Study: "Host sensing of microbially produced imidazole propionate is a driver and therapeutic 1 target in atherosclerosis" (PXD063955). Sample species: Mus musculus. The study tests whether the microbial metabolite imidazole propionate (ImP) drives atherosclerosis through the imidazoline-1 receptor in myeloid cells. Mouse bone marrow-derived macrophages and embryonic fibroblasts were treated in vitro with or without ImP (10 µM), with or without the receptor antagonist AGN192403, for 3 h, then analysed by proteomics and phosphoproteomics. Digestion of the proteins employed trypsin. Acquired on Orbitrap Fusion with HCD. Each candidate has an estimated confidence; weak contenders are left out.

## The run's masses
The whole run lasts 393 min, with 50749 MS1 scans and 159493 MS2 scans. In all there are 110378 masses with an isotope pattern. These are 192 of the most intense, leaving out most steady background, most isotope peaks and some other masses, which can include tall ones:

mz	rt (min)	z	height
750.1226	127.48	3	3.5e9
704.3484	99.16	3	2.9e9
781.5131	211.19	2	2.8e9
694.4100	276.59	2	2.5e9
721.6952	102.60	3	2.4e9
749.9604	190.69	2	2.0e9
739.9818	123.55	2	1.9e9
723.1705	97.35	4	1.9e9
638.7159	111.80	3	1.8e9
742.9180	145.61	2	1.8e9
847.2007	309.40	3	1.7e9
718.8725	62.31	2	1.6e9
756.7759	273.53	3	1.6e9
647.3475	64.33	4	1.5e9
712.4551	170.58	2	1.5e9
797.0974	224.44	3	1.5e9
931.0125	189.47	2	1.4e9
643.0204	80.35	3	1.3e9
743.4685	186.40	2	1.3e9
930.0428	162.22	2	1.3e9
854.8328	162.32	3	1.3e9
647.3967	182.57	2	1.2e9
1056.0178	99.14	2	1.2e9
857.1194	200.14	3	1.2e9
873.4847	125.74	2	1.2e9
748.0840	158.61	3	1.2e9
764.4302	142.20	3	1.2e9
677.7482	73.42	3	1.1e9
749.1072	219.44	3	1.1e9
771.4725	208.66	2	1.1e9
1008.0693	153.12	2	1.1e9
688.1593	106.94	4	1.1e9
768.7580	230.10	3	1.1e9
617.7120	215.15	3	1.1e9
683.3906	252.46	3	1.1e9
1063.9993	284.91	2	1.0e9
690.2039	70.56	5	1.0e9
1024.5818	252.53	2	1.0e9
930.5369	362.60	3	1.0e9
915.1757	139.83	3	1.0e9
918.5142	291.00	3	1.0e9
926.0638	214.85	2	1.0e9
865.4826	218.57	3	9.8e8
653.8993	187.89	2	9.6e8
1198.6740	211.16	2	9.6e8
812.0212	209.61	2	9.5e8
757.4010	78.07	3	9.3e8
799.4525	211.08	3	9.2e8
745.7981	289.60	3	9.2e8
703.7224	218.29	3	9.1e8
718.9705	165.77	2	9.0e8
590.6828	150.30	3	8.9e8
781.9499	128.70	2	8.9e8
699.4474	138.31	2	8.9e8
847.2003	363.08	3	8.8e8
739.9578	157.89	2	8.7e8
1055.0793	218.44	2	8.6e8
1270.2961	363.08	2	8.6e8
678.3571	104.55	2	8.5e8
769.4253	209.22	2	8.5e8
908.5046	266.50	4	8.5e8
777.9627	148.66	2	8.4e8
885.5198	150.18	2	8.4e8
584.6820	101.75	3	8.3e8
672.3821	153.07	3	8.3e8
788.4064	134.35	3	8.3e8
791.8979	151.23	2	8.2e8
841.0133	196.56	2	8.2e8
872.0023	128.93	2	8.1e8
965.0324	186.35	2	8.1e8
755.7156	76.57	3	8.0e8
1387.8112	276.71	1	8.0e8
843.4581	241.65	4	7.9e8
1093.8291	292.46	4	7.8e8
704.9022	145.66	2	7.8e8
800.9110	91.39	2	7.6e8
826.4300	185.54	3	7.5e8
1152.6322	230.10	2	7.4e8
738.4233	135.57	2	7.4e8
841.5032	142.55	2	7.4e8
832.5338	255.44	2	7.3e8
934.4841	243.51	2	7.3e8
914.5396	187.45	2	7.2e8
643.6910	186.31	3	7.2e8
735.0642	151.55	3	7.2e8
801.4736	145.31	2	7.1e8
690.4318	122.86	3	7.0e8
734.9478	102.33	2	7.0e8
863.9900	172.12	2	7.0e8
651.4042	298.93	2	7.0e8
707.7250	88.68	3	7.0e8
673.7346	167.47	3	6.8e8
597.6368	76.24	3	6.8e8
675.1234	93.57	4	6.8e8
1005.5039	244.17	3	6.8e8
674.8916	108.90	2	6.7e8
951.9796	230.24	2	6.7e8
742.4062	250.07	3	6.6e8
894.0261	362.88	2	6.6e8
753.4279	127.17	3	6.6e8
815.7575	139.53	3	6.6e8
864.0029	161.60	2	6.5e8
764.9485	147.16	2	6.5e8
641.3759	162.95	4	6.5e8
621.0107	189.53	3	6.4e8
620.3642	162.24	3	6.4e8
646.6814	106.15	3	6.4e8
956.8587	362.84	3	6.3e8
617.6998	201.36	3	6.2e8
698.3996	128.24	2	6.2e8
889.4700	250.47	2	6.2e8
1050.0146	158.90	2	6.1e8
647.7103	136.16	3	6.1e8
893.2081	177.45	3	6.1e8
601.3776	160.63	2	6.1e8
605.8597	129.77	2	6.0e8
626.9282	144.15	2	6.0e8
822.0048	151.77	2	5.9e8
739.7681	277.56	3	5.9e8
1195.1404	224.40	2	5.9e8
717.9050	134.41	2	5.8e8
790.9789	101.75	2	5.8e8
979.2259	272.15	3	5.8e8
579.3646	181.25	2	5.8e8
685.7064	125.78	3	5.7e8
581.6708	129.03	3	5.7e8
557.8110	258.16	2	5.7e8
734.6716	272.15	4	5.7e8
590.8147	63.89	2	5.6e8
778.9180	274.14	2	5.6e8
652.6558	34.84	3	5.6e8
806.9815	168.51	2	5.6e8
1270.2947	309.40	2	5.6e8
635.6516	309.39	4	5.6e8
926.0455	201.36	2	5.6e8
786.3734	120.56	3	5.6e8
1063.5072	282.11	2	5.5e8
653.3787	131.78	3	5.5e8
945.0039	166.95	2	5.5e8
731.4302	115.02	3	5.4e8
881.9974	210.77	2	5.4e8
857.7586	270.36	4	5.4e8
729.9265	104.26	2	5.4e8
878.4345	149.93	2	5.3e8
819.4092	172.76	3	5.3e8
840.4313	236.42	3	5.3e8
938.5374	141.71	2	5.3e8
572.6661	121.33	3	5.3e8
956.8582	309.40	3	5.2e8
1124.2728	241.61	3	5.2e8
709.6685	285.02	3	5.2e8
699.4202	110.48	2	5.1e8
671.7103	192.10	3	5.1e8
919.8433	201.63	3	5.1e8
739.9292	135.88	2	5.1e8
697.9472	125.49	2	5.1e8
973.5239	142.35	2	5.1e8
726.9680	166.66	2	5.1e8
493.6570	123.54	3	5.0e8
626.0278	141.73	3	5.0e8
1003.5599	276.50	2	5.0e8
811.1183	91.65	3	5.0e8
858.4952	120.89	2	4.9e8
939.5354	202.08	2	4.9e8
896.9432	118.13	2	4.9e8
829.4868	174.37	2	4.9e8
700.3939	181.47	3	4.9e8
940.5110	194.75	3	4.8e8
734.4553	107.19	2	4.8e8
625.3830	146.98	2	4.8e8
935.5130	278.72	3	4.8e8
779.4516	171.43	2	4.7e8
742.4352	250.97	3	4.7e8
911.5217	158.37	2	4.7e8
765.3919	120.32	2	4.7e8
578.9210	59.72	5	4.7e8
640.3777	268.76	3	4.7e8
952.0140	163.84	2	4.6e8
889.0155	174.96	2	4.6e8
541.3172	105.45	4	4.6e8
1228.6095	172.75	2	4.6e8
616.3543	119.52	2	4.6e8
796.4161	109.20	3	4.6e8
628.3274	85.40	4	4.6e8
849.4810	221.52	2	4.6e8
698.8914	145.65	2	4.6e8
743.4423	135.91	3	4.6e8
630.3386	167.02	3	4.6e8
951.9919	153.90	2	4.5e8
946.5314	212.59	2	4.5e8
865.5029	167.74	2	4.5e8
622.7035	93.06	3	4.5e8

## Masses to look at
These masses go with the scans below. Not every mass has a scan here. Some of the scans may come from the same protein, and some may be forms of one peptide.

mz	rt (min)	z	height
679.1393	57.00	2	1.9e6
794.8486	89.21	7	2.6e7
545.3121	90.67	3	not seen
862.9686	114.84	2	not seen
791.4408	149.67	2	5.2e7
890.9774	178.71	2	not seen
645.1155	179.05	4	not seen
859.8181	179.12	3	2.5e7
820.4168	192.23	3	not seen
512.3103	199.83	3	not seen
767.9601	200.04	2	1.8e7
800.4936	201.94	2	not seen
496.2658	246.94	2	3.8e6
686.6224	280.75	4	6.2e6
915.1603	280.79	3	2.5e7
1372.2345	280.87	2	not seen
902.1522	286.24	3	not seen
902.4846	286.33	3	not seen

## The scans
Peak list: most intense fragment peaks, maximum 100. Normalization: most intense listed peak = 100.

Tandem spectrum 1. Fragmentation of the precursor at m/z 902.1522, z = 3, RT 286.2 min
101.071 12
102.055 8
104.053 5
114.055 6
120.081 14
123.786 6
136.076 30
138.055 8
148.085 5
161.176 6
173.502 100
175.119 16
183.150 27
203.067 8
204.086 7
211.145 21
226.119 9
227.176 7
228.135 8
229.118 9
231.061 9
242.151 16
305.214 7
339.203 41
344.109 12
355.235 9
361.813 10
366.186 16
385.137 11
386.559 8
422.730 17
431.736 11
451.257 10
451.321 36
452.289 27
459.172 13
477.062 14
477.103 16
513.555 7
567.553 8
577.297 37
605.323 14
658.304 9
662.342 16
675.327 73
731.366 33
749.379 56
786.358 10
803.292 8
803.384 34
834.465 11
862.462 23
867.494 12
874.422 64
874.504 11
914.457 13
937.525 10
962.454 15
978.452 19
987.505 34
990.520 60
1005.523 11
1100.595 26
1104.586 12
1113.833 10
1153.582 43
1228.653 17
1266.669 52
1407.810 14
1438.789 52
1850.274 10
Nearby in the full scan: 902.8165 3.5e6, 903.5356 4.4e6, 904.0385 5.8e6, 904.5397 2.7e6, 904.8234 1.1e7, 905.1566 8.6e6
What each peak is: 175.119 y1, 675.327 y6, 803.384 y7, 874.422 y8, 987.505 y9, 1100.595 y10, 1228.653 y11, 1438.789 y13, 605.323 b3, 662.342 b4, 749.379 b5, 862.462 b6, 990.520 b7, 1153.582 b8, 1266.669 b9, 658.304 y6-17, 786.358 y7-17, 731.366 b5-18, 834.465 a6, 183.150 internal LP-28, 211.145 internal LP, 226.119 internal QP, 227.176 internal LL, 242.151 internal IQ, 339.203 internal PIQ, 355.235 internal IQL, 452.289 internal LPIQ, 101.071 imm(Q), 136.076 imm(Y), 305.214 tag ion
Candidate: (+304.21)-NADGSIQYLPIQLLAQPTAAC(+57.02)R
Confidence: 99%
Other candidates: n/a
From: Unconventional myosin-IXb (Myo9b, Q9QY06)

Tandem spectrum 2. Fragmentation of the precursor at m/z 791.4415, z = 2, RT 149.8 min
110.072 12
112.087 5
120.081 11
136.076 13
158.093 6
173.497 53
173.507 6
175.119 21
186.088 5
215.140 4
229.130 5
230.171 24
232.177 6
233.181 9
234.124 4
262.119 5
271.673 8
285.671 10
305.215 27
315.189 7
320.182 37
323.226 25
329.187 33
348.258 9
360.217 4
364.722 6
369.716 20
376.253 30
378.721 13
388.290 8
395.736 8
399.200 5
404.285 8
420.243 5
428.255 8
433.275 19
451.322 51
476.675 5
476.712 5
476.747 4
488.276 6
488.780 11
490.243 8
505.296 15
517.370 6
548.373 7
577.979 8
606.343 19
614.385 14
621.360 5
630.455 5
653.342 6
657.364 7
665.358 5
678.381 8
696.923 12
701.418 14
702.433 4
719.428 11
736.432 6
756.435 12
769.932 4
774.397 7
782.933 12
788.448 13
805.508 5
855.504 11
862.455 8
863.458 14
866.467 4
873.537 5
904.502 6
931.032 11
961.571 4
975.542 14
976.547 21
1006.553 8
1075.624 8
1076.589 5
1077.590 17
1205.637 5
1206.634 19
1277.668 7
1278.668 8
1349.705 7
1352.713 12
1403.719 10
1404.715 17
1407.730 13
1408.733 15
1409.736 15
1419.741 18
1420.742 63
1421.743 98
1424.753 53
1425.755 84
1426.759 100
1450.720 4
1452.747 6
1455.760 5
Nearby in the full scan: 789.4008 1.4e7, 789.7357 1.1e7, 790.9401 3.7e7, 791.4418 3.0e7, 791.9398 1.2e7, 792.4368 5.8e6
What each peak is: none made
Candidate: none found

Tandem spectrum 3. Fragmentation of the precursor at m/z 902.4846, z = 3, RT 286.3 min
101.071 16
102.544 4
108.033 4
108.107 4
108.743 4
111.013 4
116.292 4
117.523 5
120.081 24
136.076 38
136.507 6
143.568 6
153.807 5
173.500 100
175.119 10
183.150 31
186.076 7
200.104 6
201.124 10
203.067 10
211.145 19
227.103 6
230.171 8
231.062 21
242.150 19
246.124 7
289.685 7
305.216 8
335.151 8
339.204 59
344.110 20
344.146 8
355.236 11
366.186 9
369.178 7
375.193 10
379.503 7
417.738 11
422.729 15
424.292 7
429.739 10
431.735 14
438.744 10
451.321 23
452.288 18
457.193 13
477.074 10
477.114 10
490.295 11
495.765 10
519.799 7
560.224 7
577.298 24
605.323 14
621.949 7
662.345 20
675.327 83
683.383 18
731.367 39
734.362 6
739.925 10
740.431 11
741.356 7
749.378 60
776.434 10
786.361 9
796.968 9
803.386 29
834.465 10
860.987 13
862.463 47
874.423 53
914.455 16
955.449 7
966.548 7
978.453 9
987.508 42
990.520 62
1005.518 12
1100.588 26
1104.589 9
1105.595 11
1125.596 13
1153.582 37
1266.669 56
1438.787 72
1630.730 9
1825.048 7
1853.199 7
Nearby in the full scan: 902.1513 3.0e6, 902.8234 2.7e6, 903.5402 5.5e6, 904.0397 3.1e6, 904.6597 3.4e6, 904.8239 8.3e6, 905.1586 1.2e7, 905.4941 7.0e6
What each peak is: 175.119 y1, 335.151 y2, 675.327 y6, 803.386 y7, 874.423 y8, 987.508 y9, 1100.588 y10, 1438.787 y13, 776.434 y14^2+, 490.295 b2, 605.323 b3, 662.345 b4, 749.378 b5, 862.463 b6, 990.520 b7, 1153.582 b8, 1266.669 b9, 786.361 y7-17, 731.367 b5-18, 834.465 a6, 1125.596 a8, 183.150 internal LP-28, 200.104 internal AQ, 201.124 internal SI, 211.145 internal LP, 242.150 internal IQ, 339.204 internal PIQ, 355.236 internal IQL, 452.288 internal LPIQ, 101.071 imm(Q), 136.076 imm(Y), 305.216 tag ion
Candidate: (+304.21)-NADGSIQYLPIQLLAQPTAAC(+57.02)R selected as M+1
Confidence: 99%
Other candidates: n/a
From: Unconventional myosin-IXb (Myo9b, Q9QY06)

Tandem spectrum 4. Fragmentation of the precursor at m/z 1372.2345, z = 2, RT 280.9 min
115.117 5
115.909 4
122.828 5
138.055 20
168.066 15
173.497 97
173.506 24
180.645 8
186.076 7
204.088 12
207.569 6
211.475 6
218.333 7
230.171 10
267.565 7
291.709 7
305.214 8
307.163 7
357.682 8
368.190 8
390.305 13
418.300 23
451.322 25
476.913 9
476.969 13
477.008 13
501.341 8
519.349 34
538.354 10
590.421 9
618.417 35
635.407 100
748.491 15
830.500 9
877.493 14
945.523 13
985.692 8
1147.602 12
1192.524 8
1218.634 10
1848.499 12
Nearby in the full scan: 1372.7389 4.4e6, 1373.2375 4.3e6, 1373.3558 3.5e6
What each peak is: 451.322 y1, 538.354 y2, 635.407 y3, 748.491 y4, 418.300 b1, 519.349 b2, 618.417 b3, 830.500 b5, 945.523 b6, 1147.602 b8, 1218.634 b9, 501.341 b2-18, 390.305 a1, 590.421 a3, 305.214 tag ion
Candidate: (+304.21)-LTVPDDMAANC(+57.02)IYLNIPSK(+304.21)
Confidence: 99%
Other candidates: n/a
From: N(G),N(G)-dimethylarginine dimethylaminohydrolase 1 (Ddah1, Q9CWS0)

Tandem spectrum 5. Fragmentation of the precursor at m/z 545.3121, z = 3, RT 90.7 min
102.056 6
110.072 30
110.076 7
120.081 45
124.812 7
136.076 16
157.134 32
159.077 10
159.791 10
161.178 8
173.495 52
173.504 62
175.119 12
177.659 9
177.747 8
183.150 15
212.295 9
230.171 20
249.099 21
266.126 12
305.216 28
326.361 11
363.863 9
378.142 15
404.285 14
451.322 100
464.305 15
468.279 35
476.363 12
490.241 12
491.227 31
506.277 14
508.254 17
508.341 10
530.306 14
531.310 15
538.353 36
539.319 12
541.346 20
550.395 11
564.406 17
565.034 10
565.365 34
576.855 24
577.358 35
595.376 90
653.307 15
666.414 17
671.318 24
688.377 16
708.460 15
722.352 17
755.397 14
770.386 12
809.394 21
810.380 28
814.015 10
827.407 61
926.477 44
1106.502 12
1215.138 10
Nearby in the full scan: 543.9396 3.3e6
What each peak is: 451.322 y1, 538.353 y2, 595.376 y3, 708.460 y4, 266.126 b2, 508.254 b4, 671.318 b5, 770.386 b6, 827.407 b7, 926.477 b8, 249.099 b2-17, 378.142 b3-17, 490.241 b4-18, 491.227 b4-17, 653.307 b5-18, 809.394 b7-18, 810.380 b7-17, 102.056 imm(E), 110.072 imm(H), 136.076 imm(Y), 305.216 tag ion
Candidate: QHELYVGVLGSK(+304.21)
Confidence: 99%
Other candidates: n/a
From: N(G),N(G)-dimethylarginine dimethylaminohydrolase 1 (Ddah1, Q9CWS0)

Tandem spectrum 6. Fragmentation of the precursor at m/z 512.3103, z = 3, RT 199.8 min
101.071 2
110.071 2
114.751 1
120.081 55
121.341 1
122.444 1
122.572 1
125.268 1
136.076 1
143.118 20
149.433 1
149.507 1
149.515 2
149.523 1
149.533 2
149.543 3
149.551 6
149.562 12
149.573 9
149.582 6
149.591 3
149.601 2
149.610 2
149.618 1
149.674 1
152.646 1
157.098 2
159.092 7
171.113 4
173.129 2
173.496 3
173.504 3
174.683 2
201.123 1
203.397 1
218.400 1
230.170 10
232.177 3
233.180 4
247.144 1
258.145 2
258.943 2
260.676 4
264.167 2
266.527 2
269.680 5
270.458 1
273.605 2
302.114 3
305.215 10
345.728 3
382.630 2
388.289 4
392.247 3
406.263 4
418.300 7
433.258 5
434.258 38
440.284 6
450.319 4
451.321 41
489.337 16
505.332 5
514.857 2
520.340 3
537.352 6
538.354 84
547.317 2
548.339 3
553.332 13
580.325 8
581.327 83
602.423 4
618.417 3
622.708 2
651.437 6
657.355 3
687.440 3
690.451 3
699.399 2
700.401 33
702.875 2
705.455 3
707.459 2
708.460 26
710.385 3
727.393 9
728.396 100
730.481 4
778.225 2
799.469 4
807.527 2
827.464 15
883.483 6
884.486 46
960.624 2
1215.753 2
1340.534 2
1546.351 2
What each peak is: 451.321 y1, 538.354 y2, 269.680 y2^2+, 651.437 y3, 708.460 y4, 807.527 y5, 434.258 b1, 581.327 b2, 728.396 b3, 827.464 b4, 884.486 b5, 520.340 y2-18, 260.676 y2-18^2+, 690.451 y4-18, 345.728 y4-18^2+, 710.385 b3-18, 406.263 a1, 553.332 a2, 700.401 a3, 799.469 a4, 143.118 internal GL-28, 157.098 internal VG, 171.113 internal GL, 173.129 internal LS-28, 201.123 internal LS, 247.144 internal FV, 258.145 internal GLS, 120.081 imm(F), 305.215 tag ion
Candidate: (+304.21)-EFFVGLSK(+304.21)
Confidence: 99%
Other candidates: n/a
From: N(G),N(G)-dimethylarginine dimethylaminohydrolase 1 (Ddah1, Q9CWS0) (or a close relative)

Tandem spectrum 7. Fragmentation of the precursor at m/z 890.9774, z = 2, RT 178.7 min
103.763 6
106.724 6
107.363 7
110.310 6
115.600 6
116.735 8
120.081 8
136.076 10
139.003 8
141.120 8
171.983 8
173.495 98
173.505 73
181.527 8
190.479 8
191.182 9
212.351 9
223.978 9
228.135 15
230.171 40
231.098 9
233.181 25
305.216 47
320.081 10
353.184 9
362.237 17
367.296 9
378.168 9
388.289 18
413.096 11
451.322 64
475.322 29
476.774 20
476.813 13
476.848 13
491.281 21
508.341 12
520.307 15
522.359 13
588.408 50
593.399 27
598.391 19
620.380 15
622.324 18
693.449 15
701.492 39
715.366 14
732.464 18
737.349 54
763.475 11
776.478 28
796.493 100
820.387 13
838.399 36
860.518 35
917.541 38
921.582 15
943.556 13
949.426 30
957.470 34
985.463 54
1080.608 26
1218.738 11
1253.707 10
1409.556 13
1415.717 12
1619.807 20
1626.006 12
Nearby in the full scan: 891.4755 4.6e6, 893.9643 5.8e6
What each peak is: 451.322 y1, 598.391 y2, 796.493 y4, 943.556 y5, 362.237 b1, 491.281 b2, 622.324 b3, 737.349 b4, 838.399 b5, 985.463 b6, 820.387 b5-18, 957.470 a6, 120.081 imm(F), 305.216 tag ion
Candidate: (+304.21)-GEMDTFPTFK(+304.21)
Confidence: 99%
Other candidates: n/a
From: ATP synthase peripheral stalk subunit F6, mitochondrial (Atp5pf, P97450)

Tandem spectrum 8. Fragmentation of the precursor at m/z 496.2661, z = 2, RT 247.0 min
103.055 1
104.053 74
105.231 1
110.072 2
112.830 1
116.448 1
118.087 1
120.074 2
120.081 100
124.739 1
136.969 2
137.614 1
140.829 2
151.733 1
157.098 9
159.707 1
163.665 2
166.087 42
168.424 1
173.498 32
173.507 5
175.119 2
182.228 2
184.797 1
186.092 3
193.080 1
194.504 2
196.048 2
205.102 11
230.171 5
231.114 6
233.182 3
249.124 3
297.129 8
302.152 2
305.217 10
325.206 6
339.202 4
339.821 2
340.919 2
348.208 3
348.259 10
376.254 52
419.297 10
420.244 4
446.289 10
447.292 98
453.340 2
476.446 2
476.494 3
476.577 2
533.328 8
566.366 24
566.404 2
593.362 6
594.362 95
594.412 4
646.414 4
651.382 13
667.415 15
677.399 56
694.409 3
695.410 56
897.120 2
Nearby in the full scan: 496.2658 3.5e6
What each peak is: none made
Candidate: unassigned

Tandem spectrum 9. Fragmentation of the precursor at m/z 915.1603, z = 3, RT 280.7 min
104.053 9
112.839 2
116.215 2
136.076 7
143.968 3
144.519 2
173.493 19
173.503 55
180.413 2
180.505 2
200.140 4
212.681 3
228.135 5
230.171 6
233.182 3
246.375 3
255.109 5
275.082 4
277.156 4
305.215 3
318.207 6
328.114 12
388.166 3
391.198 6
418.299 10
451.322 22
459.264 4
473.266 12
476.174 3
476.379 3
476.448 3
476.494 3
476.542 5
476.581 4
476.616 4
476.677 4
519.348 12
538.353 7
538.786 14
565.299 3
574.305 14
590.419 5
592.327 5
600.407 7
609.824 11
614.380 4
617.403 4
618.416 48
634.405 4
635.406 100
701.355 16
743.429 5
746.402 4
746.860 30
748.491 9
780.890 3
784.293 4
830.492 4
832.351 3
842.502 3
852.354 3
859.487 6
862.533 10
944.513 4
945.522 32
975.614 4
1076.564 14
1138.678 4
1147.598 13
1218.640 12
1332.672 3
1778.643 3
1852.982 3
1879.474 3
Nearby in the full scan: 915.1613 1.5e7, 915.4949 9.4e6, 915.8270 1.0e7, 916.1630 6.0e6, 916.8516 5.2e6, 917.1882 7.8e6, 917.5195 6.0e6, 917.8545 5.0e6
The same neutral mass as scan 4, in a different charge state and at about the same time. The peaks in common include scan 4's b5, b6, b8, b9, y1, y2, y3 and y4.
What each peak is: 451.322 y1, 538.353 y2, 635.406 y3, 318.207 y3^2+, 748.491 y4, 862.533 y5, 975.614 y6, 1138.678 y7, 418.299 b1, 519.348 b2, 618.416 b3, 830.492 b5, 945.522 b6, 1076.564 b7, 1147.598 b8, 1218.640 b9, 1332.672 b10, 600.407 b3-18, 590.419 a3, 200.140 internal LN-28, 228.135 internal LN, 275.082 internal NC(+57.02), 277.156 internal IY, 328.114 internal PDD, 388.166 internal NC(+57.02)I, 391.198 internal YLN, 104.053 imm(M), 136.076 imm(Y), 305.215 tag ion
Candidate: (+304.21)-LTVPDDMAANC(+57.02)IYLNIPSK(+304.21)
Confidence: 99%
Other candidates: n/a
From: N(G),N(G)-dimethylarginine dimethylaminohydrolase 1 (Ddah1, Q9CWS0)

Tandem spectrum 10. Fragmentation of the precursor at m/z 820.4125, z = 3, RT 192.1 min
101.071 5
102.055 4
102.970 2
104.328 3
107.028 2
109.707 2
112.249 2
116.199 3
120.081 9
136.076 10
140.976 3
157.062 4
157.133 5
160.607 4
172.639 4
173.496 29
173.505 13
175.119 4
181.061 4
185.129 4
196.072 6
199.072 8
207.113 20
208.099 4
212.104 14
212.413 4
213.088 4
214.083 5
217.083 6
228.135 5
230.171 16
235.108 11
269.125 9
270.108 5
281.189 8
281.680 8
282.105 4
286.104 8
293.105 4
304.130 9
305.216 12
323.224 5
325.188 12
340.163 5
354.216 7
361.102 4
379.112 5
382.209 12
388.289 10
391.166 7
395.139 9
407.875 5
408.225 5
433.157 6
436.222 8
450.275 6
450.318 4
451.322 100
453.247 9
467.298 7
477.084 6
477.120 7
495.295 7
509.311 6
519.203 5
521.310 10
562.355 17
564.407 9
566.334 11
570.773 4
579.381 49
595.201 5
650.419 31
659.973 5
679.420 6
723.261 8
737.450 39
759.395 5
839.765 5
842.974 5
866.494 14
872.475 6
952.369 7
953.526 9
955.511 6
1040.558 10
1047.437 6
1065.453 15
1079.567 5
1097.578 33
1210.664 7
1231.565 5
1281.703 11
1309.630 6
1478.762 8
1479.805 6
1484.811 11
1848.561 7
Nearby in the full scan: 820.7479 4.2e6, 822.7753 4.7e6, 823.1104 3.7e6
What each peak is: 451.322 y1, 579.381 y2, 650.419 y3, 737.450 y4, 866.494 y5, 953.526 y6, 1040.558 y7, 1097.578 y8, 1210.664 y9, 1281.703 y10, 235.108 b2, 395.139 b3, 952.369 b9, 1065.453 b10, 562.355 y2-17, 281.680 y2-17^2+, 1079.567 y8-18, 595.201 b5-18, 723.261 b7-18, 1047.437 b10-18, 1231.565 b12-18, 207.113 a2, 157.133 internal IA-28, 185.129 internal IA, 199.072 internal SE-18, 212.104 internal PN, 217.083 internal SE, 228.135 internal NL, 269.125 internal GPN, 325.188 internal PNL, 340.163 internal AGPN, 361.102 internal C(+57.02)SM-18, 379.112 internal C(+57.02)SM, 382.209 internal GPNL, 509.311 internal PNLIA, 101.071 imm(Q), 102.055 imm(E), 120.081 imm(F), 305.216 tag ion
Candidate: SFC(+57.02)SMAGPNLIAIGSSESAQK(+304.21)
Confidence: 99%
Other candidates: n/a
From: N(G),N(G)-dimethylarginine dimethylaminohydrolase 1 (Ddah1, Q9CWS0)

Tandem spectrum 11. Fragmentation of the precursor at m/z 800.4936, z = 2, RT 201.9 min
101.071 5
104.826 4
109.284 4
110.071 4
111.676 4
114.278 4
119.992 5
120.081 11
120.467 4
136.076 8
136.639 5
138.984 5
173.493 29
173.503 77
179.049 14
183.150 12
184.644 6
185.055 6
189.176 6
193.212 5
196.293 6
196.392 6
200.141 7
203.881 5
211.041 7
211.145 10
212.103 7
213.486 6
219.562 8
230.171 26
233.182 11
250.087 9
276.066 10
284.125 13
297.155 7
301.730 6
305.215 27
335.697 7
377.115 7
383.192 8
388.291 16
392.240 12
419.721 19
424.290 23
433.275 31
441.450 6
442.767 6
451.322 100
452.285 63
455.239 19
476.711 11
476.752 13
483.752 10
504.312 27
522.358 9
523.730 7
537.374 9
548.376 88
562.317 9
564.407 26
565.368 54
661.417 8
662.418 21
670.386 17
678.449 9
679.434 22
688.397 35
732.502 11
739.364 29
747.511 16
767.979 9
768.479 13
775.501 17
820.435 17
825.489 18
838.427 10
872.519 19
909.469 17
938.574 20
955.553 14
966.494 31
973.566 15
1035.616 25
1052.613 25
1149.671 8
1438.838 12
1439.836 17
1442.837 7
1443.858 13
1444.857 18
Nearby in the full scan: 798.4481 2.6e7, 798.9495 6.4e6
What each peak is: 451.322 y1, 548.376 y2, 825.489 y4, 1035.616 y6, 452.285 b1, 565.368 b2, 662.418 b3, 775.501 b4, 938.574 b5, 1052.613 b6, 1149.671 b7, 424.290 a1, 537.374 a2, 747.511 a4, 120.081 imm(F), 136.076 imm(Y), 305.215 tag ion
Candidate: (+304.21)-FLPIYNPK(+304.21)
Confidence: 99%
Other candidates: n/a
From: Unconventional myosin-IXb (Myo9b, Q9QY06) (or a close relative)

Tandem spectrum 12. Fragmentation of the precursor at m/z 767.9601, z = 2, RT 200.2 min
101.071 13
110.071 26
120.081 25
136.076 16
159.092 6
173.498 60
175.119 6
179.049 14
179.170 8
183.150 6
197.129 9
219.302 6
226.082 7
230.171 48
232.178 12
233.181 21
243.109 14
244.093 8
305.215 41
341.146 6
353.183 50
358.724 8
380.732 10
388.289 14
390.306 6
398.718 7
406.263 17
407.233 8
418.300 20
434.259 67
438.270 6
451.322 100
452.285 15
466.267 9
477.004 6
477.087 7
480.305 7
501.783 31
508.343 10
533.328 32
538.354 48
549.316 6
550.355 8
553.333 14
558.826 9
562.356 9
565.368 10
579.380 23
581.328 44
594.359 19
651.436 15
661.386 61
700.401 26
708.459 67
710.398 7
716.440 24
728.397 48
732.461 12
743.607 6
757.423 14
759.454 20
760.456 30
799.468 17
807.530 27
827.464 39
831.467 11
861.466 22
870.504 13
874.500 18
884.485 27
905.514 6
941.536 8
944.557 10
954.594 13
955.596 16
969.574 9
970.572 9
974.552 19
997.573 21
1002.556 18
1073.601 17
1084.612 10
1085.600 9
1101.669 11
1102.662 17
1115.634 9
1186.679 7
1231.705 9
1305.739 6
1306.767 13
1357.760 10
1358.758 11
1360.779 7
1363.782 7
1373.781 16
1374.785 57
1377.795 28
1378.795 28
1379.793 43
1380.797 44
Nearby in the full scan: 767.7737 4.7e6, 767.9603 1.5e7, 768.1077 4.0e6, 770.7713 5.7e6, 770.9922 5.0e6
The same neutral mass as scan 6, in a different charge state and at about the same time. The peaks in common include that scan's b3, b4, b5, y1, y2, y3, y4 and y5.
What each peak is: 451.322 y1, 538.354 y2, 651.436 y3, 708.459 y4, 807.530 y5, 954.594 y6, 1101.669 y7, 434.259 b1, 581.328 b2, 728.397 b3, 827.464 b4, 884.485 b5, 997.573 b6, 1084.612 b7, 406.263 a1, 553.333 a2, 700.401 a3, 799.468 a4, 969.574 a6, 759.454 parent-17^2+, 120.081 imm(F), 305.215 tag ion, 970.572 a6 isotope
Candidate: (+304.21)-EFFVGLSK(+304.21)
Confidence: 99%
Other candidates: n/a
From: N(G),N(G)-dimethylarginine dimethylaminohydrolase 1 (Ddah1, Q9CWS0) (or a close relative)
Probably co-isolated: (+304.21)-IDQVNQLLELDHQK(+304.21) [z=3] - 533.328 b2, 579.380 y2, 661.386 b3, 716.440 y3, 760.456 b4, 831.467 y4, 874.500 b5, 944.557 y5, 1002.556 b6, 1073.601 y6, 1186.679 y7

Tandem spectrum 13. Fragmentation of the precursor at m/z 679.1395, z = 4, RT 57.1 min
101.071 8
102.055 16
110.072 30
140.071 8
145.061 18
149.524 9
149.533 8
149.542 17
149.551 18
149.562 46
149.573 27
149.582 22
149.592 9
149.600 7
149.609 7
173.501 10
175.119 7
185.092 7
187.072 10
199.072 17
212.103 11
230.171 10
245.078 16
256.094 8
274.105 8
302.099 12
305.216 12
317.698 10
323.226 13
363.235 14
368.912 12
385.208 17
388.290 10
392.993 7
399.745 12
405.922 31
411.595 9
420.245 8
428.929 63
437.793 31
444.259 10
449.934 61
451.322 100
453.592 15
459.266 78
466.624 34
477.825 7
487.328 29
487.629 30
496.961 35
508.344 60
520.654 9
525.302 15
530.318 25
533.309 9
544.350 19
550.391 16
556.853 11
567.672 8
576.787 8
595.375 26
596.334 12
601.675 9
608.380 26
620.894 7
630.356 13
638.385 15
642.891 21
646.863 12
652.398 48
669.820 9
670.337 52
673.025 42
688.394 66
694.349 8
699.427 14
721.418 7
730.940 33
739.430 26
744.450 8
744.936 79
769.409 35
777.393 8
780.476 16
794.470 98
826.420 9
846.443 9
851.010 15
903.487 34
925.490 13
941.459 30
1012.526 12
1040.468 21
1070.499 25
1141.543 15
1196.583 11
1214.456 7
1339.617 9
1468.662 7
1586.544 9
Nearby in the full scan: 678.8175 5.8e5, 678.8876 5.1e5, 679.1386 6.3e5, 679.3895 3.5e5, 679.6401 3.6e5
What each peak is: 451.322 y1, 508.344 y2, 595.375 y3, 652.398 y4, 739.430 y5, 925.490 y7, 1012.526 y8, 437.793 b2^2+, 487.328 b3^2+, 544.350 b4^2+, 363.235 b4^3+, 608.380 b5^2+, 405.922 b5^3+, 688.394 b6^2+, 459.266 b6^3+, 744.936 b7^2+, 496.961 b7^3+, 794.470 b8^2+, 851.010 b9^2+, 567.672 b9^3+, 317.698 y4-18^2+, 721.418 y5-18, 145.061 internal SG, 187.072 internal GE, 256.094 internal SGE-18, 274.105 internal SGE, 101.071 imm(Q), 102.055 imm(E), 110.072 imm(H), 305.216 tag ion
Candidate: (+304.21)-K(+304.21)HVNQC(+57.02)IVISGESGSGK(+304.21) selected as M+1
Confidence: 99%
Other candidates: n/a
From: Unconventional myosin-IXb (Myo9b, Q9QY06)

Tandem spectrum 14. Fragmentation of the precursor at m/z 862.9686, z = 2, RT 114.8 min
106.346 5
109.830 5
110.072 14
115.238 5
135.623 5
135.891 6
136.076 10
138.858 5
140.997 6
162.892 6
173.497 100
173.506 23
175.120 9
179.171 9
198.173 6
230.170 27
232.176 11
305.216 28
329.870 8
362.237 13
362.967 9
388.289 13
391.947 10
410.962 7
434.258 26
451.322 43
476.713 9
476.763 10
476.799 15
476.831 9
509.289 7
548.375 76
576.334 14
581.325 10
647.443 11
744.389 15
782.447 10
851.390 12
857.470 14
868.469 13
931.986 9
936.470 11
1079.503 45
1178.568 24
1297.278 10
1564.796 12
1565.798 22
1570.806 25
What each peak is: 451.322 y1, 868.469 y5, 434.258 b1, 581.325 b2, 744.389 b3, 857.470 b4, 136.076 imm(Y), 305.216 tag ion
Candidate: (+304.21)-EFYLSNSEK(+304.21)
Confidence: 70%
Other candidates: something else (prob. 30%)
From: Palmitoyltransferase ZDHHC20 (Zdhhc20, Q5Y5T1), if the peptide is right

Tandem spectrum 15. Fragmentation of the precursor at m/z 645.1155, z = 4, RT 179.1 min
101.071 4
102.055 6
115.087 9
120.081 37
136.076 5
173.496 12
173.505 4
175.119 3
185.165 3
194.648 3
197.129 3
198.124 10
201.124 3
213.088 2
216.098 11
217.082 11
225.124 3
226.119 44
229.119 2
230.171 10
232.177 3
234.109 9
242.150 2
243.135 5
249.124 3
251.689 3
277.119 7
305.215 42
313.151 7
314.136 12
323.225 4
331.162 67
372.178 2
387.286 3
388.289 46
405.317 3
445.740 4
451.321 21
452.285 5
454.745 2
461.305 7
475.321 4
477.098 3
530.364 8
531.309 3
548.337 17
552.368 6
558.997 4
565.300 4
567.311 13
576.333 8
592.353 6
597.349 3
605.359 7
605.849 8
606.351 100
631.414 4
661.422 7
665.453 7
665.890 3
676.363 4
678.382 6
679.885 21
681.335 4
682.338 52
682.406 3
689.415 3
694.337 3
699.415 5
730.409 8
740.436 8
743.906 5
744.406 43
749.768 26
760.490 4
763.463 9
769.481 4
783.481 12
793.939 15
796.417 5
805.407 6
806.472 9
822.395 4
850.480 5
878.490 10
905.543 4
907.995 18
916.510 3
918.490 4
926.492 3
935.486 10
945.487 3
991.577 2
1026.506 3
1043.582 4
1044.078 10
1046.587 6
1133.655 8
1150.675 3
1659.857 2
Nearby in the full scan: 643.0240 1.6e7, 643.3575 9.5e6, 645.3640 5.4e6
What each peak is: 234.109 y2, 331.162 y3, 763.463 y4, 878.490 y5, 991.577 y6, 452.285 b1, 567.311 b2, 682.338 b3, 606.351 b5^2+, 679.885 b6^2+, 744.406 b7^2+, 793.939 b8^2+, 850.480 b9^2+, 907.995 b10^2+, 749.768 b11^3+, 216.098 y2-18, 217.082 y2-17, 313.151 y3-18, 314.136 y3-17, 597.349 b5-18^2+, 198.124 internal PQ-28, 201.124 internal EV-28, 213.088 internal DP, 226.119 internal PQ, 229.119 internal EV, 249.124 internal FE-28, 277.119 internal FE, 530.364 internal PK(+304.21), 548.337 internal DK(+304.21), 661.422 internal IDK(+304.21), 760.490 internal VIDK(+304.21), 806.472 internal PK(+304.21)FE, 905.543 internal PK(+304.21)FEV, 101.071 imm(Q), 102.055 imm(E), 120.081 imm(F), 305.215 tag ion
Candidate: (+304.21)-FDDPK(+304.21)FEVIDK(+304.21)PQS
Confidence: 99%
Other candidates: n/a
From: ATP synthase peripheral stalk subunit F6, mitochondrial (Atp5pf, P97450)

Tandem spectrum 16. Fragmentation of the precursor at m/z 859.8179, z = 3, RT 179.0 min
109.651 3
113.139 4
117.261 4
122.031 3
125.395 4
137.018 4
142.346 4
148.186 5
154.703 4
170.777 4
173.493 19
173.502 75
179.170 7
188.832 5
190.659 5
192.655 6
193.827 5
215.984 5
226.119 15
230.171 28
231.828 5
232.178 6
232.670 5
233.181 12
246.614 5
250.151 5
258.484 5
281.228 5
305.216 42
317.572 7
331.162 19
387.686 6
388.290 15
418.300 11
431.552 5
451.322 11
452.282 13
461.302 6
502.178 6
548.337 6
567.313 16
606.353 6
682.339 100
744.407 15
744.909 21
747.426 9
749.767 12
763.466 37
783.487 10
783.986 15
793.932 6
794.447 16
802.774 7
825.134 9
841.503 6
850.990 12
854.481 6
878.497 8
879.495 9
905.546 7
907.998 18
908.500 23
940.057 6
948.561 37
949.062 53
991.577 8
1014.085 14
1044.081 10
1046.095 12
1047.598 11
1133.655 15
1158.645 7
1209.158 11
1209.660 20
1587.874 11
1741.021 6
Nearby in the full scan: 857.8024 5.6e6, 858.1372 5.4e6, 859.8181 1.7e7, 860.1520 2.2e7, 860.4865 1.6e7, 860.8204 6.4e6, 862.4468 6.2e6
Same neutral mass as scan 15, in a different charge state and at about the same time. Shared peaks include scan 15's b3, b5^2+, b7^2+, b10^2+, y3, y4, y5 and y6.
What each peak is: 331.162 y3, 763.466 y4, 878.497 y5, 991.577 y6, 948.561 y11^2+, 452.282 b1, 567.313 b2, 682.339 b3, 606.353 b5^2+, 744.407 b7^2+, 907.998 b10^2+, 940.057 y11-17^2+, 905.546 internal PK(+304.21)FEV, 305.216 tag ion, 744.909 b7^2+ isotope, 908.500 b10^2+ isotope, 949.062 y11^2+ isotope
Candidate: (+304.21)-FDDPK(+304.21)FEVIDK(+304.21)PQS
Confidence: 99%
Other candidates: n/a
From: ATP synthase peripheral stalk subunit F6, mitochondrial (Atp5pf, P97450)

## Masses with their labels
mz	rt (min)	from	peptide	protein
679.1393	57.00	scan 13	(+304.21)-K(+304.21)HVNQC(+57.02)IVISGESGSGK(+304.21) selected as M+1	Myo9b
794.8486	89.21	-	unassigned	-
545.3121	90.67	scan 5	QHELYVGVLGSK(+304.21)	Ddah1
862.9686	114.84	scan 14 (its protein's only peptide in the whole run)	(+304.21)-EFYLSNSEK(+304.21) (uncertain)	Zdhhc20, if the peptide is right (rests on one peptide)
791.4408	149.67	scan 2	unassigned	-
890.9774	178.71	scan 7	(+304.21)-GEMDTFPTFK(+304.21)	Atp5pf
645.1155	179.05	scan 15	(+304.21)-FDDPK(+304.21)FEVIDK(+304.21)PQS	Atp5pf
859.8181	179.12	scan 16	(+304.21)-FDDPK(+304.21)FEVIDK(+304.21)PQS	Atp5pf
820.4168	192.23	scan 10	SFC(+57.02)SMAGPNLIAIGSSESAQK(+304.21)	Ddah1
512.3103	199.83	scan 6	(+304.21)-EFFVGLSK(+304.21)	Ddah1 (or a close relative)
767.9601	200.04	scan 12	(+304.21)-EFFVGLSK(+304.21)	Ddah1 (or a close relative)
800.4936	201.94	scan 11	(+304.21)-FLPIYNPK(+304.21)	Myo9b (or a close relative)
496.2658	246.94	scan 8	unassigned	-
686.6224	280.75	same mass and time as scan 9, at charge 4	(+304.21)-LTVPDDMAANC(+57.02)IYLNIPSK(+304.21)	Ddah1
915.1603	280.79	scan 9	(+304.21)-LTVPDDMAANC(+57.02)IYLNIPSK(+304.21)	Ddah1
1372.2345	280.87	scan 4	(+304.21)-LTVPDDMAANC(+57.02)IYLNIPSK(+304.21)	Ddah1
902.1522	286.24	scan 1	(+304.21)-NADGSIQYLPIQLLAQPTAAC(+57.02)R	Myo9b
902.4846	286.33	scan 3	(+304.21)-NADGSIQYLPIQLLAQPTAAC(+57.02)R selected as M+1	Myo9b

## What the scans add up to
- Scans 1, 3, 11 and 13: 3 peptides of Unconventional myosin-IXb (Myo9b, Q9QY06). These scans cover residues 113-134, 191-198 and 229-245 of its 2114 residues. 1 of the peptides could also come from a close relative.
- Scans 4, 5, 6, 9, 10 and 12: 4 peptides of N(G),N(G)-dimethylarginine dimethylaminohydrolase 1 (Ddah1, Q9CWS0). These scans cover residues 46-57, 137-144, 176-196 and 212-230 of its 285 residues. 1 of the peptides could also come from a close relative.
- Scans 7, 15 and 16: 2 peptides of ATP synthase peripheral stalk subunit F6, mitochondrial (Atp5pf, P97450). These scans cover residues 85-108 of its 108 residues.